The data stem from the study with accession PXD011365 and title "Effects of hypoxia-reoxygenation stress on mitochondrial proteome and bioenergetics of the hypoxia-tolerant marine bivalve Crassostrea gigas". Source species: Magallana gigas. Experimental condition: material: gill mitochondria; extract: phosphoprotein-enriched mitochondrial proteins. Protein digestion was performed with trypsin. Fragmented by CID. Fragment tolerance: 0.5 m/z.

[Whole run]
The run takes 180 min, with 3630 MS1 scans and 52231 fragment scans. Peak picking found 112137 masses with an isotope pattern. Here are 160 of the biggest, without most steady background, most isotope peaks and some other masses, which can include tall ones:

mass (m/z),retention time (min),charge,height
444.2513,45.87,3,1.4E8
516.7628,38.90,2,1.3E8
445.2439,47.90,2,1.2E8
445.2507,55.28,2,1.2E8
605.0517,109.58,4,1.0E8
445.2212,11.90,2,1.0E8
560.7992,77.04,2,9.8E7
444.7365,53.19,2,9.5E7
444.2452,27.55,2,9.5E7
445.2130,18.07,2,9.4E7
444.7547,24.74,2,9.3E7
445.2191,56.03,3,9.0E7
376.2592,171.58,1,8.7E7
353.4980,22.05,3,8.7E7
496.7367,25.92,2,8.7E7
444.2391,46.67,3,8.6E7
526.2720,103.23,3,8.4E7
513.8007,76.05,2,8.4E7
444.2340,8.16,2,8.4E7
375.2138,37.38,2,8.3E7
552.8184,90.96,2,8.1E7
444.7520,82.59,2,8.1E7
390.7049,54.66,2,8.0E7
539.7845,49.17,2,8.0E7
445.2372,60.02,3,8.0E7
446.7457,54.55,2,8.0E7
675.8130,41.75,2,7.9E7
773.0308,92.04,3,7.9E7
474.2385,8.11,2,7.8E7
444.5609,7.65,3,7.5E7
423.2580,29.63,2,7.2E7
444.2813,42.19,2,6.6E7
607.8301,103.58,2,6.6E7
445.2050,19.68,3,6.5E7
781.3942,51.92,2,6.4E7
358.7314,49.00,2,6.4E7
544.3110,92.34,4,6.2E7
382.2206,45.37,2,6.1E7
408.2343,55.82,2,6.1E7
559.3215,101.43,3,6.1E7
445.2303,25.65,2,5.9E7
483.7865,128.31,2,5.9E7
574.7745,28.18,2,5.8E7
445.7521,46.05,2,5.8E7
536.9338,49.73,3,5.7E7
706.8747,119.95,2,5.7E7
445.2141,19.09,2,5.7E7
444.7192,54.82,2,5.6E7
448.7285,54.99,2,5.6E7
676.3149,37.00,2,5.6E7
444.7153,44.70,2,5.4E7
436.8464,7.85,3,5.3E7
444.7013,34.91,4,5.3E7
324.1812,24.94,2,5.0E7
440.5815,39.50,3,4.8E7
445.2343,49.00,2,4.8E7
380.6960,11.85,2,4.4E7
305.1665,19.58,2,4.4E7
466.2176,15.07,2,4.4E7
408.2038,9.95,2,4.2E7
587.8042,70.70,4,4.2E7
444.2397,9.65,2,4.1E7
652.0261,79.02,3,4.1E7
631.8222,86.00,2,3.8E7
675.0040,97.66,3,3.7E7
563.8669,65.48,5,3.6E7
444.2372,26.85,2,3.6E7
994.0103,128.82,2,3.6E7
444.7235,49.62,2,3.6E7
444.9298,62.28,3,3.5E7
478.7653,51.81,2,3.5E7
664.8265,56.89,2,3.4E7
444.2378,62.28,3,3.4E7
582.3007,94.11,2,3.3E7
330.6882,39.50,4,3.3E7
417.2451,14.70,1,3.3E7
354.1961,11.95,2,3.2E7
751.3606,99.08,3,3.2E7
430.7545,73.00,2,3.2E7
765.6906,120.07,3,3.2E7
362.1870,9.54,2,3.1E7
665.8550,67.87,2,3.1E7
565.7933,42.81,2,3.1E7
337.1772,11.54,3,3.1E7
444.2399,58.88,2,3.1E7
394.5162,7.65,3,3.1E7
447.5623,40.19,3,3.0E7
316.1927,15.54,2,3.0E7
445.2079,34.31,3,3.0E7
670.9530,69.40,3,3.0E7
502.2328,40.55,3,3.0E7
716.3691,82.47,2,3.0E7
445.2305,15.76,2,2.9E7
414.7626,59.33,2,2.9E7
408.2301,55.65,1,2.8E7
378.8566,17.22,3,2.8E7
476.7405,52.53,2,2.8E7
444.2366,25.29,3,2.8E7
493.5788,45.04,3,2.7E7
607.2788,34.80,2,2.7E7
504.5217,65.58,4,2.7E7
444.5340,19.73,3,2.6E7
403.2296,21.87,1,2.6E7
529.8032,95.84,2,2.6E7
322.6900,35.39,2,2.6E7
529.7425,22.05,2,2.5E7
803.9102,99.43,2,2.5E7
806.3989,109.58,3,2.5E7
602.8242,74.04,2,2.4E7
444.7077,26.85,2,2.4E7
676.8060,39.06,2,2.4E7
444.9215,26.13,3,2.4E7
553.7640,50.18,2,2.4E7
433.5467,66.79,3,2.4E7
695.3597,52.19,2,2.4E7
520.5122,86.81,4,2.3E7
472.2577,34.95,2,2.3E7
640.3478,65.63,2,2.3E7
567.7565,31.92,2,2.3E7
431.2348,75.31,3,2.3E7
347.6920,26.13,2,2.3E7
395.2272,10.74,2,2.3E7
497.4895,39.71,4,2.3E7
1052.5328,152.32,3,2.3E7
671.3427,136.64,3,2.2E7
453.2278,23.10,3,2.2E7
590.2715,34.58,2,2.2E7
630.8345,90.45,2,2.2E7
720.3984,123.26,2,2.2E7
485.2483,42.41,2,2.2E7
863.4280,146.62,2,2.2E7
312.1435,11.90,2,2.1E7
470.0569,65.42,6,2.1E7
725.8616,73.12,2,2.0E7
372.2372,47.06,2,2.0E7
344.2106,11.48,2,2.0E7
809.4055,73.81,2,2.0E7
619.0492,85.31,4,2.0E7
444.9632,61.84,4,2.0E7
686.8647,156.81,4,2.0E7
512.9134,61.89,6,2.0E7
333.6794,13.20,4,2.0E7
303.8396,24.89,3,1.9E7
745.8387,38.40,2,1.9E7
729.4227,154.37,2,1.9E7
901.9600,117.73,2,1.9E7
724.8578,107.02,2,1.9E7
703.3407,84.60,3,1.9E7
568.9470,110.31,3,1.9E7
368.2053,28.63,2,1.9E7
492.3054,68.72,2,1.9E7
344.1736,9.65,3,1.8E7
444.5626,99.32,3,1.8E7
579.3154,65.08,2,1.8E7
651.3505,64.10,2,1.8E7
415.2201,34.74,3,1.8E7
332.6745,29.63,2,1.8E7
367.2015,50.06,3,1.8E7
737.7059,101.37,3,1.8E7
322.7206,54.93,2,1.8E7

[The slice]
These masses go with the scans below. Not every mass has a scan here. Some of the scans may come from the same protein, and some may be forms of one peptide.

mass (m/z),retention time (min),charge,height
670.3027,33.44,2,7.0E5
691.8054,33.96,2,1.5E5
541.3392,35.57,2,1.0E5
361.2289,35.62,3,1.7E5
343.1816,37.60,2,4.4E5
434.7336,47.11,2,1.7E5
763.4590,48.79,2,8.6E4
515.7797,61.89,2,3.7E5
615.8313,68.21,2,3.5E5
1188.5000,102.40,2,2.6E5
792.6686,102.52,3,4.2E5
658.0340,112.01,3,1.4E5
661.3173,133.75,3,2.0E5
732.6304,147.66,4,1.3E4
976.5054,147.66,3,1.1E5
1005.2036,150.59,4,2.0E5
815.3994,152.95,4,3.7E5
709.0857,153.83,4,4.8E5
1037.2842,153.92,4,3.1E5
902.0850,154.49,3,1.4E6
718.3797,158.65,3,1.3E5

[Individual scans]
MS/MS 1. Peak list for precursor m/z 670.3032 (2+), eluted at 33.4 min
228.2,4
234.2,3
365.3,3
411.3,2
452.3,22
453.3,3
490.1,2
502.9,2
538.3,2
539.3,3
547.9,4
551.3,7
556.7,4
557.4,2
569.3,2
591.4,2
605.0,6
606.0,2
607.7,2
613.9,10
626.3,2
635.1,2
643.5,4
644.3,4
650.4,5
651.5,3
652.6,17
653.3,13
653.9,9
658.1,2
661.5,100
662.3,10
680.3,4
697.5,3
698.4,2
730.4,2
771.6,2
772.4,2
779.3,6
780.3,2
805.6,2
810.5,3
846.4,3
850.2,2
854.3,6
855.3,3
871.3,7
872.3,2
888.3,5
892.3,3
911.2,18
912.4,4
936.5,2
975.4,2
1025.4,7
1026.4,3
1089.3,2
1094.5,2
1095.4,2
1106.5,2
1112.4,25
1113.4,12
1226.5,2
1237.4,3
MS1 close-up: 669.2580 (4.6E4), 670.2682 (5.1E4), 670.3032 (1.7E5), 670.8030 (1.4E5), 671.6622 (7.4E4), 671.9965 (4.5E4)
Interpretation: INSNGC[Carbamidomethyl]E[Methyl]VSMSK [0.85]
Peaks accounted for: 228.2 is b2, 234.2 is y2, 365.3 is y3, 452.3 is y4, 453.3 is y4 iso1, 551.3 is y5, 556.7 is y10++, 613.9 is y11++, 661.5 is p-H2O++, 772.4 is b7-NH3, 854.3 is y7, 855.3 is y7 iso1, 871.3 is b8-NH3, 872.3 is b8-NH3 iso1, 888.3 is b8, 911.2 is y8, 912.4 is y8 iso1, 975.4 is b9, 1025.4 is y9, 1026.4 is y9 iso1, 1106.5 is b10, 1112.4 is y10, 1113.4 is y10 iso1, 1226.5 is y11

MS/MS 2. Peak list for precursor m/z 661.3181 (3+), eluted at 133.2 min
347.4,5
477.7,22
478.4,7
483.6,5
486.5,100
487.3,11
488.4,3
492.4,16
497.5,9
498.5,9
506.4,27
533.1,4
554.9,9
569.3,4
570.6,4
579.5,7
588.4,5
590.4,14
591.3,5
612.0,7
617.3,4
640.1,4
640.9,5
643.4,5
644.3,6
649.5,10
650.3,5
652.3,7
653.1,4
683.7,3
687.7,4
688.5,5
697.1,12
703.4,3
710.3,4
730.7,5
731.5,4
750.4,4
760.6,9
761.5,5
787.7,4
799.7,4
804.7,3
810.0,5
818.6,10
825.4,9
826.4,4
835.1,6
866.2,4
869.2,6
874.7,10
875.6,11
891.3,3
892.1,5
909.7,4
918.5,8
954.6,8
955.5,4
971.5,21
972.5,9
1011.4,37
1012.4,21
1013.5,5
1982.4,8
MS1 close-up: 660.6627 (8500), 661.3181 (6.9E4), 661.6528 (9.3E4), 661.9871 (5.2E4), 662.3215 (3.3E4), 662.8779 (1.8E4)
Interpretation: DTHQLDDWPNGLGWLSK [0.99]
Peaks accounted for: 347.4 is y3, 477.7 is y9-H2O++ or y9-NH3++, 486.5 is y9++, 497.5 is b8-H2O++, 506.4 is b8++, 554.9 is b9++, 579.5 is y10++, 590.4 is y5, 591.3 is y5 iso1, 612.0 is b10++, 697.1 is b12++, 703.4 is y6, 710.3 is b6, 760.6 is y7, 761.5 is y7 iso1, 818.6 is b14++, 825.4 is b7, 826.4 is b7 iso1, 918.5 is b16++, 954.6 is y9-NH3, 955.5 is y9-NH3 iso1, 971.5 is y9, 972.5 is y9 iso1, 1011.4 is b8, 1012.4 is b8 iso1

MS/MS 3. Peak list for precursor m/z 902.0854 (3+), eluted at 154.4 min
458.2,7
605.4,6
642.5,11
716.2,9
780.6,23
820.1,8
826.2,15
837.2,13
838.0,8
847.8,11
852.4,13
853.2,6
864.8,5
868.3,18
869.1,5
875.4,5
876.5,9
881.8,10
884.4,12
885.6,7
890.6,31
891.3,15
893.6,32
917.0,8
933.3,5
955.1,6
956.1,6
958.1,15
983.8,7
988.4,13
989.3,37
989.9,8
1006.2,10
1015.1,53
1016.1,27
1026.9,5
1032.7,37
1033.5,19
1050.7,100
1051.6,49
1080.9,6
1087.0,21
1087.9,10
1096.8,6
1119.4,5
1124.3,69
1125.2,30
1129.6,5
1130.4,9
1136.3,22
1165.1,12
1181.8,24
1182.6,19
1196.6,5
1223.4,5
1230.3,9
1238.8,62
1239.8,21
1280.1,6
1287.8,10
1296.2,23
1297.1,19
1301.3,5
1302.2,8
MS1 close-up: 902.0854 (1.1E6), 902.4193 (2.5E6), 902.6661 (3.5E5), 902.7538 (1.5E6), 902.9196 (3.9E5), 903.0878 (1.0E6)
Interpretation: IDNDFANELIEFSTGYEHGEYIK [0.99]
Peaks accounted for: 458.2 is b4, 605.4 is b5, 642.5 is y11++, 716.2 is y12++, 780.6 is y13++, 826.2 is y21+++, 837.2 is y14++, 875.4 is y7, 884.4 is y15-H2O++, 893.6 is y15++, 958.1 is y16++, 1006.2 is y17-H2O++, 1015.1 is y17++, 1032.7 is b9, 1050.7 is y18++, 1124.3 is y19++, 1181.8 is y20++, 1196.6 is y10, 1238.8 is y21++, 1296.2 is y22++

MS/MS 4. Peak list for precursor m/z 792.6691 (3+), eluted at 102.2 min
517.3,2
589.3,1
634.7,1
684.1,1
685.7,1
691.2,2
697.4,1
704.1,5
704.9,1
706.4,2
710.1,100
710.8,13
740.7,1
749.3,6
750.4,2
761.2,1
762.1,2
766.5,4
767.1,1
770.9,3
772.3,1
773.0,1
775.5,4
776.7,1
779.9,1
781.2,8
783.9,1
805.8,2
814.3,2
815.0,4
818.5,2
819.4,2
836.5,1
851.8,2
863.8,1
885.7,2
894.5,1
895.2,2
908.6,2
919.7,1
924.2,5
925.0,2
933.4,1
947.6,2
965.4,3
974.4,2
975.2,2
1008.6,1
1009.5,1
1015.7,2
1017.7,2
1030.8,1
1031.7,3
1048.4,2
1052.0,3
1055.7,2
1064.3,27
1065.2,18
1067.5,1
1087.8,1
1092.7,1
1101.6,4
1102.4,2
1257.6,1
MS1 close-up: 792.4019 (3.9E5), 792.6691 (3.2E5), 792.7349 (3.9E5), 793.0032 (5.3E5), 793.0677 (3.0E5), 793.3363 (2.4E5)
Interpretation: none found

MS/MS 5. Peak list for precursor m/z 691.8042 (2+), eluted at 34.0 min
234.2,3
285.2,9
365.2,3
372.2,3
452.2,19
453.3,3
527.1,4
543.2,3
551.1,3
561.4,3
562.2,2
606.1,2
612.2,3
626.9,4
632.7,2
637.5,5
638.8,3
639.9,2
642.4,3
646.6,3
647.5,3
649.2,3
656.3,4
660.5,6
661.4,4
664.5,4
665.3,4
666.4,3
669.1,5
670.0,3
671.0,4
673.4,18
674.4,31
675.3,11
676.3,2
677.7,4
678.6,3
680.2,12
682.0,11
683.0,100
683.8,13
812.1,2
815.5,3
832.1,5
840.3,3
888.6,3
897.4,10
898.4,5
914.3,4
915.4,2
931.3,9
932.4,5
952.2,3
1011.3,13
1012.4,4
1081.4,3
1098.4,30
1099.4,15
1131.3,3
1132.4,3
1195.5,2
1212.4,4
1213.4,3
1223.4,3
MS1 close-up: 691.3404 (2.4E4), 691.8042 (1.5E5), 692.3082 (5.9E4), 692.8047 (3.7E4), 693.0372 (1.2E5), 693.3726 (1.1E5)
Compared with scan 1, the neutral mass is about 43.00 Da heavier. The peaks in common include that scan's y2, y3, y4 and y5. Shifted by that mass: scan 1's b8 to 931.3, y7 to 897.4 (y8 here).
Interpretation: [Carbamidomethyl]-INSNGC[Carbamidomethyl]EVSMSK [0.80]
Peaks accounted for: 234.2 is y2, 285.2 is b2, 365.2 is y3, 372.2 is b3, 452.2 is y4, 453.3 is y4 iso1, 543.2 is b5, 551.1 is y5, 680.2 is y6, 683.0 is p-H2O++, 683.8 is p-NH3++, 840.3 is y7, 897.4 is y8, 898.4 is y8 iso1, 914.3 is b8-NH3, 915.4 is b8-NH3 iso1, 931.3 is b8, 932.4 is b8 iso1, 1011.3 is y9, 1012.4 is y9 iso1, 1081.4 is y10-NH3, 1098.4 is y10, 1099.4 is y10 iso1, 1195.5 is y11-NH3, 1212.4 is y11, 1213.4 is y11 iso1

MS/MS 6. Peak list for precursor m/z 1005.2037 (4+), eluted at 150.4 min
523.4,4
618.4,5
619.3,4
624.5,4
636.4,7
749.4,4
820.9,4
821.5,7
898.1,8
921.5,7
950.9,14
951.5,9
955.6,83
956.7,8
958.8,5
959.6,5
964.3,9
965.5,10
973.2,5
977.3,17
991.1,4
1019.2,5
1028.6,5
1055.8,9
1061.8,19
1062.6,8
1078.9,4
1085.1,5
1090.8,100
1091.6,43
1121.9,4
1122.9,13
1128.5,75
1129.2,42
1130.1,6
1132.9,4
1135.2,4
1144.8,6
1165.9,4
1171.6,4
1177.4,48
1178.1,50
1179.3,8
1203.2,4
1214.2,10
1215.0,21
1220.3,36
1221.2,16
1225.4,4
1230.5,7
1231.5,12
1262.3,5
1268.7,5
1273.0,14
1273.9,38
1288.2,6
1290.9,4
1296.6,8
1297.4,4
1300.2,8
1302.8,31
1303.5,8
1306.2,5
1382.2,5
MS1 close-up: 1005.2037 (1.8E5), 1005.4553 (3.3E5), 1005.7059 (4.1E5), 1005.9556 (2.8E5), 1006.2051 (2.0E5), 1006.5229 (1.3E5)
Interpretation: ISC[Carbamidomethyl]QFLSEYEGD[Methyl]DGDENEVRDKFEIEQFSVYQK [0.40]; else ISC[Carbamidomethyl]QFLSEYE[Methyl]GDDGDENEVRDKFEIEQFSVYQK [0.20]; else ISC[Carbamidomethyl]QFLSEYEGDD[Methyl]GDENEVRDKFEIEQFSVYQK [0.15]
Peaks accounted for (top candidate): 624.5 is y5, 636.4 is b5, 749.4 is b6, 964.3 is y24+++, 965.5 is b8, 1028.6 is y8, 1055.8 is y26-H2O+++ or y26-NH3+++, 1061.8 is y26+++, 1090.8 is y27+++, 1128.5 is b9, 1144.8 is y18++, 1177.4 is y29+++, 1220.3 is y30+++, 1230.5 is y20++, 1288.2 is y21++

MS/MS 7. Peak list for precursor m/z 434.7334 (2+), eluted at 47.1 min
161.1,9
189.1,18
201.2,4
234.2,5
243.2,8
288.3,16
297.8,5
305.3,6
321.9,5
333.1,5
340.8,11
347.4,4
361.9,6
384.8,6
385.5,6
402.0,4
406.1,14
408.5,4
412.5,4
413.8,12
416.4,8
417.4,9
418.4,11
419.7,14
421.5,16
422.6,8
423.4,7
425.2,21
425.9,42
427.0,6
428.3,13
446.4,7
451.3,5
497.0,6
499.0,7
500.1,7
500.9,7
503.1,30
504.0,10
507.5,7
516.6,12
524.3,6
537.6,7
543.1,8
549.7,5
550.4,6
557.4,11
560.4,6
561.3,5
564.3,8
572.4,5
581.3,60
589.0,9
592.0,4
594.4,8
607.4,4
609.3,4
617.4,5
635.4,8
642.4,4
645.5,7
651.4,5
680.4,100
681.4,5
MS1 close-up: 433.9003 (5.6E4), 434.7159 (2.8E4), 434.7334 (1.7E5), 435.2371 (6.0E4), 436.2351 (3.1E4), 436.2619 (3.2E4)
Interpretation: GMVYLASK [0.99]
Peaks accounted for: 161.1 is a2, 189.1 is b2, 234.2 is y2, 288.3 is b3, 305.3 is y3, 340.8 is y6++, 418.4 is y4, 425.9 is p-H2O++, 451.3 is b4, 581.3 is y5, 617.4 is b6-H2O, 635.4 is b6, 680.4 is y6, 681.4 is y6 iso1

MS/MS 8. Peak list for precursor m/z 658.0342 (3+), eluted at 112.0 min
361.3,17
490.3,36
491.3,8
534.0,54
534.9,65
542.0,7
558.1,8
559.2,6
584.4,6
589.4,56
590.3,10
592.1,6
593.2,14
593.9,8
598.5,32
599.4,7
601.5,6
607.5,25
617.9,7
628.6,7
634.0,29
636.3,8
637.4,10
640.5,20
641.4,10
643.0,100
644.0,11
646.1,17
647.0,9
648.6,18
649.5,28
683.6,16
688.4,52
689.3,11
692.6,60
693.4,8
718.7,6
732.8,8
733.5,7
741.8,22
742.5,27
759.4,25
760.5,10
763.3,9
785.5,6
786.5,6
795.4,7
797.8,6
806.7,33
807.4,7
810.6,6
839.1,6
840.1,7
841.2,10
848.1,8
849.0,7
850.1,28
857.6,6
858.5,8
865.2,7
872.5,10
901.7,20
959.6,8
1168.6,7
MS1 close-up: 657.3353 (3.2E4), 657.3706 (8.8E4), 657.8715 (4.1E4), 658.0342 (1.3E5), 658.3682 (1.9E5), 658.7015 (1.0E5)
Interpretation: AVSYLQHITSLAVVESVR [0.99]
Peaks accounted for: 361.3 is y3, 490.3 is y4, 491.3 is y4 iso1, 589.4 is y5, 590.3 is y5 iso1, 598.5 is b11-H2O++, 607.5 is b11++, 634.0 is b12-H2O++, 643.0 is b12++, 683.6 is b13-H2O++, 688.4 is y6, 689.3 is y6 iso1, 692.6 is b13++, 741.8 is b14++, 759.4 is y7, 760.5 is y7 iso1, 806.7 is b15++, 841.2 is b16-H2O++, 850.1 is b16++, 872.5 is y8, 901.7 is y16++, 959.6 is y9

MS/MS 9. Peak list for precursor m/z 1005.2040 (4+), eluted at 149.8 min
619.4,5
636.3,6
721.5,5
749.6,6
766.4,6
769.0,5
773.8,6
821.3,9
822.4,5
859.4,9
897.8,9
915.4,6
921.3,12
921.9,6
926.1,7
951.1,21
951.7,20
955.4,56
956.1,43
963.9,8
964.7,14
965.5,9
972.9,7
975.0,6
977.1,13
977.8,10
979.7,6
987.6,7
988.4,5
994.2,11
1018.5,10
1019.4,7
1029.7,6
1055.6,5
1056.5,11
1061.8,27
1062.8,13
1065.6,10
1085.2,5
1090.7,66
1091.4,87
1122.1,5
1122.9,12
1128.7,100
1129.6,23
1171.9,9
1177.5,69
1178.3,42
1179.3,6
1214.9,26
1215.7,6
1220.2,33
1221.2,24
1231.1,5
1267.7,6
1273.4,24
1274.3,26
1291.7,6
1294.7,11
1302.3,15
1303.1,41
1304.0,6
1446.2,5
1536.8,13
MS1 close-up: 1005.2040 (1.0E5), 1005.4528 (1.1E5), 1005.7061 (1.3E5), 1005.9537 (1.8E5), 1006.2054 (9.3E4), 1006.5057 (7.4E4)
Interpretation: unassigned

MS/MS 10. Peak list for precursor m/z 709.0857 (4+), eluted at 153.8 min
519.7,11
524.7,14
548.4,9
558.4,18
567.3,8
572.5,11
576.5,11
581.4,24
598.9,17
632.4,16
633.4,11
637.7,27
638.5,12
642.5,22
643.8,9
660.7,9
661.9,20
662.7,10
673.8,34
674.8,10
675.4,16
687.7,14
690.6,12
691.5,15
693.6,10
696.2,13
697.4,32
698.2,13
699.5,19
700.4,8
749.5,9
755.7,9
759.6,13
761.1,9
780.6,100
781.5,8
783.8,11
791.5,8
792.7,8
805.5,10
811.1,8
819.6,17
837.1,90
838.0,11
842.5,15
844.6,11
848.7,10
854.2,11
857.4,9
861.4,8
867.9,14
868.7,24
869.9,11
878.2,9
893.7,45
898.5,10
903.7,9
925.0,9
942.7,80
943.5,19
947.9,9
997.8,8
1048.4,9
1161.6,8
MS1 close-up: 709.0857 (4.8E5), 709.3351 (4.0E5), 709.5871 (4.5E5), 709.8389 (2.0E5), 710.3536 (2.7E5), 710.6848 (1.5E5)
Compared with scan 3, the neutral mass is about 129.08 Da heavier. The peaks in common include scan 3's y13++, y14++ and y15++. Moved by the same mass: scan 3's b9 to 1161.6 (b10 here).
Interpretation: KIDN[Deamidated]DFANELIEFSTGYEHGEYIK [0.70]; else KIDNDFAN[Deamidated]ELIEFSTGYEHGEYIK [0.15]
Peaks accounted for (top candidate): 581.4 is b10++, 780.6 is y13++, 805.5 is b7, 819.6 is b14++, 837.1 is y14++, 893.7 is y15++, 898.5 is b16++, 1048.4 is b9, 1161.6 is b10

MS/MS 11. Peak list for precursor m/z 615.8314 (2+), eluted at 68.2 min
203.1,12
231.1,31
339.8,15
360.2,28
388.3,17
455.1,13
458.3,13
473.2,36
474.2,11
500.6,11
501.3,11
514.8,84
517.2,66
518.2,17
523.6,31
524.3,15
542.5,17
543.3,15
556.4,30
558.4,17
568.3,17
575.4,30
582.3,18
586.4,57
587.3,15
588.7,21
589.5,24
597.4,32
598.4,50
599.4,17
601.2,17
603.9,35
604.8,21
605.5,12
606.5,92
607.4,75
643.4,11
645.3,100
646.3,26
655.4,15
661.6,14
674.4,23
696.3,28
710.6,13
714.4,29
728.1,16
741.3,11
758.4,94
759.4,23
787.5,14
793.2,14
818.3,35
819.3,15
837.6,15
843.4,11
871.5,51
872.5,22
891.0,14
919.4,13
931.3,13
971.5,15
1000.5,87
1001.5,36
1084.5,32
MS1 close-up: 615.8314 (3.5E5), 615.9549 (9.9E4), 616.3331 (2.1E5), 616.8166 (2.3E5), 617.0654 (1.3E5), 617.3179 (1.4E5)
Interpretation: TEELLQEQLK [0.99]
Peaks accounted for: 203.1 is a2, 231.1 is b2, 360.2 is b3, 388.3 is y3, 473.2 is b4, 474.2 is b4 iso1, 517.2 is y4, 518.2 is y4 iso1, 568.3 is b5-H2O, 586.4 is b5, 587.3 is b5 iso1, 606.5 is p-H2O++, 645.3 is y5, 646.3 is y5 iso1, 696.3 is b6-H2O, 714.4 is b6, 758.4 is y6, 759.4 is y6 iso1, 843.4 is b7, 871.5 is y7, 872.5 is y7 iso1, 971.5 is b8, 1000.5 is y8, 1001.5 is y8 iso1, 1084.5 is b9

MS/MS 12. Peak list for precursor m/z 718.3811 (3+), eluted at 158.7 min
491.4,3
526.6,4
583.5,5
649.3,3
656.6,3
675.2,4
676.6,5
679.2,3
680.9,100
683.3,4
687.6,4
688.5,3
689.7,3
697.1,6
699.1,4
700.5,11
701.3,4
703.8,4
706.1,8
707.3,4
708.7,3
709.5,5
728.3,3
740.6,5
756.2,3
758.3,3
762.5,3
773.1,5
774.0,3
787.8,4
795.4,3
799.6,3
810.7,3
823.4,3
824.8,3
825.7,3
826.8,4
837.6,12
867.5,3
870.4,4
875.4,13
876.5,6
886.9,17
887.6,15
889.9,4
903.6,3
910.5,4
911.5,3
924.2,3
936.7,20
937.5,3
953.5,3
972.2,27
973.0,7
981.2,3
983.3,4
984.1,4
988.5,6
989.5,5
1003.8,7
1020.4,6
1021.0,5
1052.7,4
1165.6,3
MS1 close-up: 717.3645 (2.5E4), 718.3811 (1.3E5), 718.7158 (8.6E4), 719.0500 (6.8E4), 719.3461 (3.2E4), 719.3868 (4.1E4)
Interpretation: IPAVVEGLMAALLFEEHADK [0.99]
Peaks accounted for: 680.9 is y19+++, 728.3 is y6, 837.6 is y15++, 875.4 is y7, 876.5 is y7 iso1, 886.9 is y16++, 910.5 is b9, 936.7 is y17++, 972.2 is y18++, 988.5 is y8, 989.5 is y8 iso1, 1052.7 is b11, 1165.6 is b12

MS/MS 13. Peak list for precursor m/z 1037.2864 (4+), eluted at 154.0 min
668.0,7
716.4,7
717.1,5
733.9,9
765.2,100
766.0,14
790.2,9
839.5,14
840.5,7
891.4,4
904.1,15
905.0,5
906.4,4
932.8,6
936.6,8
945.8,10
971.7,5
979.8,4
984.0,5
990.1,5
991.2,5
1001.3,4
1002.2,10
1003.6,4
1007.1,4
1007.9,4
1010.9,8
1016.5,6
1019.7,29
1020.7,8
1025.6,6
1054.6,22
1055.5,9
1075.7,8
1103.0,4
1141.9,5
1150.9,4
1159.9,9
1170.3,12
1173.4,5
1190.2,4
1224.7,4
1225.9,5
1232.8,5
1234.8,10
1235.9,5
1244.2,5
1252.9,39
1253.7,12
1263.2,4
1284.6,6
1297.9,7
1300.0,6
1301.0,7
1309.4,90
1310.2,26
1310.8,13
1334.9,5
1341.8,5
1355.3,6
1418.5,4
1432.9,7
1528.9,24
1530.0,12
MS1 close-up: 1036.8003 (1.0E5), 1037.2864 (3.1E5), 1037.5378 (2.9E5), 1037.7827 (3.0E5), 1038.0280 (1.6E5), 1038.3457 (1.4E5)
Interpretation: TFGDGLVHSSHIDVLVEGDEPLGEIPPPSLTPEIHEIAK at M+1 [0.99]
Peaks accounted for: 765.2 is y14++, 790.2 is b15++, 839.5 is y7, 840.5 is y7 iso1, 904.1 is b17++, 936.6 is y8, 990.1 is b19++, 1010.9 is y19-H2O++, 1019.7 is y19++ or y9-H2O, 1054.6 is b20++, 1141.9 is y21++, 1159.9 is b22++, 1170.3 is y22++, 1234.8 is y23++, 1252.9 is b24++, 1309.4 is b25++, 1310.2 is b37+++, 1334.9 is y12, 1528.9 is y14, 1530.0 is y14 iso1

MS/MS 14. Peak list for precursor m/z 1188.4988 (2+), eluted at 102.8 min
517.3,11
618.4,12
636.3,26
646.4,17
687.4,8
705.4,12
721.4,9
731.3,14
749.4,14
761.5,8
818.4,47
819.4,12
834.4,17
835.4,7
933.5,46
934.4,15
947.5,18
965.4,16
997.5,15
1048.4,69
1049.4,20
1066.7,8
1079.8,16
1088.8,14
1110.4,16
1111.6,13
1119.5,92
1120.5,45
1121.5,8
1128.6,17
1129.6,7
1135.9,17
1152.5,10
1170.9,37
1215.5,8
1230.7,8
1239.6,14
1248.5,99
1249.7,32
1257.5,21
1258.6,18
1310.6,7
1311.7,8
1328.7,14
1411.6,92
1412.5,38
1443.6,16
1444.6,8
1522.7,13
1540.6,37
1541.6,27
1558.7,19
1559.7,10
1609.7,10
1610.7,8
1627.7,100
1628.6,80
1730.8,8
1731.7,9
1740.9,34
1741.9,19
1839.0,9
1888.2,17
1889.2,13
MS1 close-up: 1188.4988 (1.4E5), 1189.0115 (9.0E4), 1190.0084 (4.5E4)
Interpretation: no reliable match

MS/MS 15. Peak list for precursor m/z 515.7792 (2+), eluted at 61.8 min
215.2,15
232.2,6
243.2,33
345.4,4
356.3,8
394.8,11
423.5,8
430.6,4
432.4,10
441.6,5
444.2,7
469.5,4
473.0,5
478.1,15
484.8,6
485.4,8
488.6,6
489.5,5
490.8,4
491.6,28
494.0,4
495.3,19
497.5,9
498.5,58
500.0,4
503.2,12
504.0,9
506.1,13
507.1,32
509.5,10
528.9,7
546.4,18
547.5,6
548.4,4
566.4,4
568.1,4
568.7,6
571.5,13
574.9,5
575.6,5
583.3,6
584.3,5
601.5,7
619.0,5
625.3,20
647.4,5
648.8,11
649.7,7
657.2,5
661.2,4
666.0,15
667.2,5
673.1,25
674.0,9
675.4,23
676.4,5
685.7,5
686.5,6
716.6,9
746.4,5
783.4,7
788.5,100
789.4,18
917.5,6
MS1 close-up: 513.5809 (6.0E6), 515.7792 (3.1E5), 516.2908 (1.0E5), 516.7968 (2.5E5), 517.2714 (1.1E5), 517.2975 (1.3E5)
Interpretation: IELENSLGR [0.99]
Peaks accounted for: 215.2 is a2 or y2-NH3, 232.2 is y2, 243.2 is b2, 345.4 is y3, 356.3 is b3, 394.8 is y7++, 432.4 is y4, 485.4 is b4, 507.1 is p-H2O++, 546.4 is y5, 547.5 is y5 iso1, 675.4 is y6, 676.4 is y6 iso1, 686.5 is b6, 788.5 is y7, 789.4 is y7 iso1, 917.5 is y8

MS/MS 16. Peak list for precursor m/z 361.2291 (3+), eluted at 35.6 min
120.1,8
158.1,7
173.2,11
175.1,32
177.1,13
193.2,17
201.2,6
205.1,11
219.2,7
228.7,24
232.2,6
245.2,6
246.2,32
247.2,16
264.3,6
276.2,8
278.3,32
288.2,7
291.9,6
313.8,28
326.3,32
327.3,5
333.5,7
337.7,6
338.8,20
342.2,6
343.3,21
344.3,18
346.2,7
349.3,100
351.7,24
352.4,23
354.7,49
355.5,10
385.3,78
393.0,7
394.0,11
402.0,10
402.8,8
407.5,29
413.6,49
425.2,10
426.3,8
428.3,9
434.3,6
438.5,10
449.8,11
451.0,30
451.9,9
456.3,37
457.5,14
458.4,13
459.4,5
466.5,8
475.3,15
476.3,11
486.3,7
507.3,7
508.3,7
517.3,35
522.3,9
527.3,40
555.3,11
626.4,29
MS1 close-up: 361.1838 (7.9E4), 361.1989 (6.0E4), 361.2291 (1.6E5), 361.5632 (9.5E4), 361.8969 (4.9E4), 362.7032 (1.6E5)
Interpretation: KVEAVVAPIR [0.99]
Peaks accounted for: 158.1 is y1-NH3, 175.1 is y1, 193.2 is y3++, 228.7 is y4++, 264.3 is b5++, 278.3 is y5++, 288.2 is y2, 313.8 is b6++, 349.3 is b7++, 385.3 is y3, 456.3 is y4, 457.5 is y4 iso1, 527.3 is b5, 555.3 is y5, 626.4 is b6

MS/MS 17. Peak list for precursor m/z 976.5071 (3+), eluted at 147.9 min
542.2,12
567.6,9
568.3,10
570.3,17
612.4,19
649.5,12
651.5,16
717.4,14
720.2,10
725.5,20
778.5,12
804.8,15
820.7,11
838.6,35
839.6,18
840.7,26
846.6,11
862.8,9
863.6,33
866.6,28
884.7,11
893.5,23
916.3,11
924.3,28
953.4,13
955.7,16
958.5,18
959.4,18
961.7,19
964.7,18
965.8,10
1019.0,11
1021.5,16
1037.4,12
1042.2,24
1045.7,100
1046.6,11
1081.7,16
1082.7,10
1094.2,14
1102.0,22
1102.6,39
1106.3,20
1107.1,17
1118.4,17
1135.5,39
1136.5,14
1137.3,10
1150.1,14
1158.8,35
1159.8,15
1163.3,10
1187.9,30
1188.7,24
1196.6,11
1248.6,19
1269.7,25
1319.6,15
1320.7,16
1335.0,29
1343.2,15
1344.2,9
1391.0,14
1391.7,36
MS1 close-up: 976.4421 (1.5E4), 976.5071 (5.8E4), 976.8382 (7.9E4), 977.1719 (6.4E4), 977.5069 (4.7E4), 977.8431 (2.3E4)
Interpretation: AILSQVLLDQDPTDVALNQDEFNQLK [0.99]
Peaks accounted for: 568.3 is y9++, 612.4 is b6, 649.5 is y5, 725.5 is b7, 778.5 is y6, 838.6 is b8, 839.6 is b8 iso1, 840.7 is b16++, 866.6 is y15++, 893.5 is y7, 924.3 is y16++, 1021.5 is y8, 1045.7 is y18++, 1081.7 is b10, 1082.7 is b10 iso1, 1102.0 is y19++, 1135.5 is y9, 1136.5 is y9 iso1, 1158.8 is y20++, 1196.6 is b11, 1248.6 is y10, 1319.6 is y11, 1335.0 is b24++

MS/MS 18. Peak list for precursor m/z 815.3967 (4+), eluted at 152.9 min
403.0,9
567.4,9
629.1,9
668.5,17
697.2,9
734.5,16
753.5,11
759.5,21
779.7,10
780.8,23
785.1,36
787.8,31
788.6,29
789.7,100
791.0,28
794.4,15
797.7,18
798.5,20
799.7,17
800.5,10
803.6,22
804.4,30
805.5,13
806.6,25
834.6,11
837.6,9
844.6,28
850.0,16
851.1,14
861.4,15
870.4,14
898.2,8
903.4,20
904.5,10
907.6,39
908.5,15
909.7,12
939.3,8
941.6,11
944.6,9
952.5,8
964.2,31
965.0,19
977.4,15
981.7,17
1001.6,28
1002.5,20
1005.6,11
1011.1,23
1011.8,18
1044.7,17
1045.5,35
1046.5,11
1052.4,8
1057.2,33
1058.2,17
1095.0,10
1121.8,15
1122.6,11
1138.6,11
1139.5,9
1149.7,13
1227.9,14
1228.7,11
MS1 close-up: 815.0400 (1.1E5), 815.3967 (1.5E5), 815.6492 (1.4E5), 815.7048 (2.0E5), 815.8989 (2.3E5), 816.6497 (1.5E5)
Interpretation: LLNLDVAMISVSPIDN[Deamidated]HGFC[Carbamidomethyl]SLGPGVDC[Carbamidomethyl]TR [0.65]
Peaks accounted for: 668.5 is b6 or y18+++, 804.4 is y7, 805.5 is y7 iso1, 861.4 is y8, 870.4 is b8, 1045.5 is y19++, 1095.0 is y20++, 1138.6 is y21++

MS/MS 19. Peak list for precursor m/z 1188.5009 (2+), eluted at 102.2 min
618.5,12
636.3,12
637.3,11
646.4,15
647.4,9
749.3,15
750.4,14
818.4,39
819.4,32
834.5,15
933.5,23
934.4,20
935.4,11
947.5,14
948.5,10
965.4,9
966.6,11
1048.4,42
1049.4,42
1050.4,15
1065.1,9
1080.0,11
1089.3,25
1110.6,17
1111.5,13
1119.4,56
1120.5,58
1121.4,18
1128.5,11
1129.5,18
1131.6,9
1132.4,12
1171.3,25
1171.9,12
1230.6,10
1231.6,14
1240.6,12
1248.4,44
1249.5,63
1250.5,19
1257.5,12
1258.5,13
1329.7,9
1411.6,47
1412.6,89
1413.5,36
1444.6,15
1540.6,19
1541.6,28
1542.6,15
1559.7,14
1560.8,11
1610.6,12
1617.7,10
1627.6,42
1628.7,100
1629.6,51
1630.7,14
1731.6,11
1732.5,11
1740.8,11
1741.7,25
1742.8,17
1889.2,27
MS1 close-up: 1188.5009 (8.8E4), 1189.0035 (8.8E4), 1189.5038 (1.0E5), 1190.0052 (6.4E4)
Interpretation: no confident match

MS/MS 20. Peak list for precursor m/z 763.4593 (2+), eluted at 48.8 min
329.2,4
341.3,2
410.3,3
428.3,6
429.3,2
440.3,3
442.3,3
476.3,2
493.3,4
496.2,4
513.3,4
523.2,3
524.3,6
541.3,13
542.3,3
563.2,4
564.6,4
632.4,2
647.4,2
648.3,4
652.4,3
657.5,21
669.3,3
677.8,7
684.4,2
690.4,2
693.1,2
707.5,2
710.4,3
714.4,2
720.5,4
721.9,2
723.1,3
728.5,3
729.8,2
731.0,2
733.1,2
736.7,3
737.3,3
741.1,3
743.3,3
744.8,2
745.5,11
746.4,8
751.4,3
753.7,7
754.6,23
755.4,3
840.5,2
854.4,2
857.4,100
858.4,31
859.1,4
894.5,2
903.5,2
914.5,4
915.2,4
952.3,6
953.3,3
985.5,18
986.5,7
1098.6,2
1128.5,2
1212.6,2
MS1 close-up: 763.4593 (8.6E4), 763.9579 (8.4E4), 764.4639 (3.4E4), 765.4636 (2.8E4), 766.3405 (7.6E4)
Interpretation: IVTNLKPGAGVVTTR [0.99]
Peaks accounted for: 410.3 is b4-H2O, 428.3 is b4, 429.3 is b4 iso1, 493.3 is y10++, 513.3 is a5, 523.2 is b5-H2O, 524.3 is b5-NH3, 541.3 is b5, 542.3 is b5 iso1, 632.4 is y6, 652.4 is b6-NH3, 657.5 is y13++, 669.3 is b6, 743.3 is y8-NH3, 754.6 is p-H2O++, 857.4 is y9, 858.4 is y9 iso1, 894.5 is b9, 985.5 is y10, 986.5 is y10 iso1, 1098.6 is y11

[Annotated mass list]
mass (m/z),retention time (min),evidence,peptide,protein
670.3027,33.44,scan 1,INSNGC[Carbamidomethyl]E[Methyl]VSMSK,"Complement component 1 Q subcomponent-binding protein, mitochondrial (K1PX73)"
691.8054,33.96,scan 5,[Carbamidomethyl]-INSNGC[Carbamidomethyl]EVSMSK (uncertain),"Complement component 1 Q subcomponent-binding protein, mitochondrial (K1PX73), if the peptide is right"
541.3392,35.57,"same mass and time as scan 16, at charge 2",KVEAVVAPIR,Protein kinase domain-containing protein (A0A8W8MD73)
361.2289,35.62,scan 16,KVEAVVAPIR,Protein kinase domain-containing protein (A0A8W8MD73)
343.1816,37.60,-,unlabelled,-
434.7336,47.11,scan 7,GMVYLASK,Protein kinase domain-containing protein (A0A8W8MD73)
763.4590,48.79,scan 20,IVTNLKPGAGVVTTR,4-hydroxybutyrate coenzyme A transferase (K1QUX6)
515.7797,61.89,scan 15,IELENSLGR,BPL/LPL catalytic domain-containing protein (A0A8W8IR56)
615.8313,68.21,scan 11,TEELLQEQLK,Transmembrane channel-like protein 7 (K1Q7L4)
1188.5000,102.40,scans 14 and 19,unlabelled,-
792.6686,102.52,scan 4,unlabelled,-
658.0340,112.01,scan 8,AVSYLQHITSLAVVESVR,BPL/LPL catalytic domain-containing protein (A0A8W8IR56)
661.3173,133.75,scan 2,DTHQLDDWPNGLGWLSK,Fibrillin-2 (K1QGK1)
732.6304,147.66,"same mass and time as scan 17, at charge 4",AILSQVLLDQDPTDVALNQDEFNQLK,BPL/LPL catalytic domain-containing protein (A0A8W8IR56)
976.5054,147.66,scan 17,AILSQVLLDQDPTDVALNQDEFNQLK,BPL/LPL catalytic domain-containing protein (A0A8W8IR56)
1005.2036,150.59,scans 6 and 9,ISC[Carbamidomethyl]QFLSEYEGD[Methyl]DGDENEVRDKFEIEQFSVYQK (only a guess),"Complement component 1 Q subcomponent-binding protein, mitochondrial (K1PX73), if the peptide is right"
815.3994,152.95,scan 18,LLNLDVAMISVSPIDN[Deamidated]HGFC[Carbamidomethyl]SLGPGVDC[Carbamidomethyl]TR (uncertain),"4-hydroxybutyrate coenzyme A transferase (K1QUX6), if the peptide is right"
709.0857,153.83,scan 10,KIDN[Deamidated]DFANELIEFSTGYEHGEYIK (site uncertain),"Complement component 1 Q subcomponent-binding protein, mitochondrial (K1PX73)"
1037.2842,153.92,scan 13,TFGDGLVHSSHIDVLVEGDEPLGEIPPPSLTPEIHEIAK at M+1,4-hydroxybutyrate coenzyme A transferase (K1QUX6)
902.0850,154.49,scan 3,IDNDFANELIEFSTGYEHGEYIK,"Complement component 1 Q subcomponent-binding protein, mitochondrial (K1PX73)"
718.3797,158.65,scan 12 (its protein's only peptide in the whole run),IPAVVEGLMAALLFEEHADK,ABC transporter domain-containing protein (A0A8W8HZA8) (rests on one peptide)

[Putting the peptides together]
- Scans 1, 3 and 10: 3 peptides of Complement component 1 Q subcomponent-binding protein, mitochondrial (CGI_10004885, K1PX73, Magallana gigas). These scans cover residues 133-144 and 259-282 of its 294 residues. Scans 5 and 6 may belong here too.
- Scans 7 and 16: 2 peptides of Protein kinase domain-containing protein (A0A8W8MD73, Magallana gigas). These scans cover residues 922-931 and 1099-1106 of its 1260 residues.
- Scans 8, 15 and 17: 3 peptides of BPL/LPL catalytic domain-containing protein (A0A8W8IR56, Magallana gigas). These scans cover residues 463-488 and 660-686 of its 859 residues.
- Scans 13 and 20: 2 peptides of 4-hydroxybutyrate coenzyme A transferase (CGI_10010890, K1QUX6, Magallana gigas). These scans cover residues 196-234 and 412-426 of its 479 residues. Scan 18 may belong here too.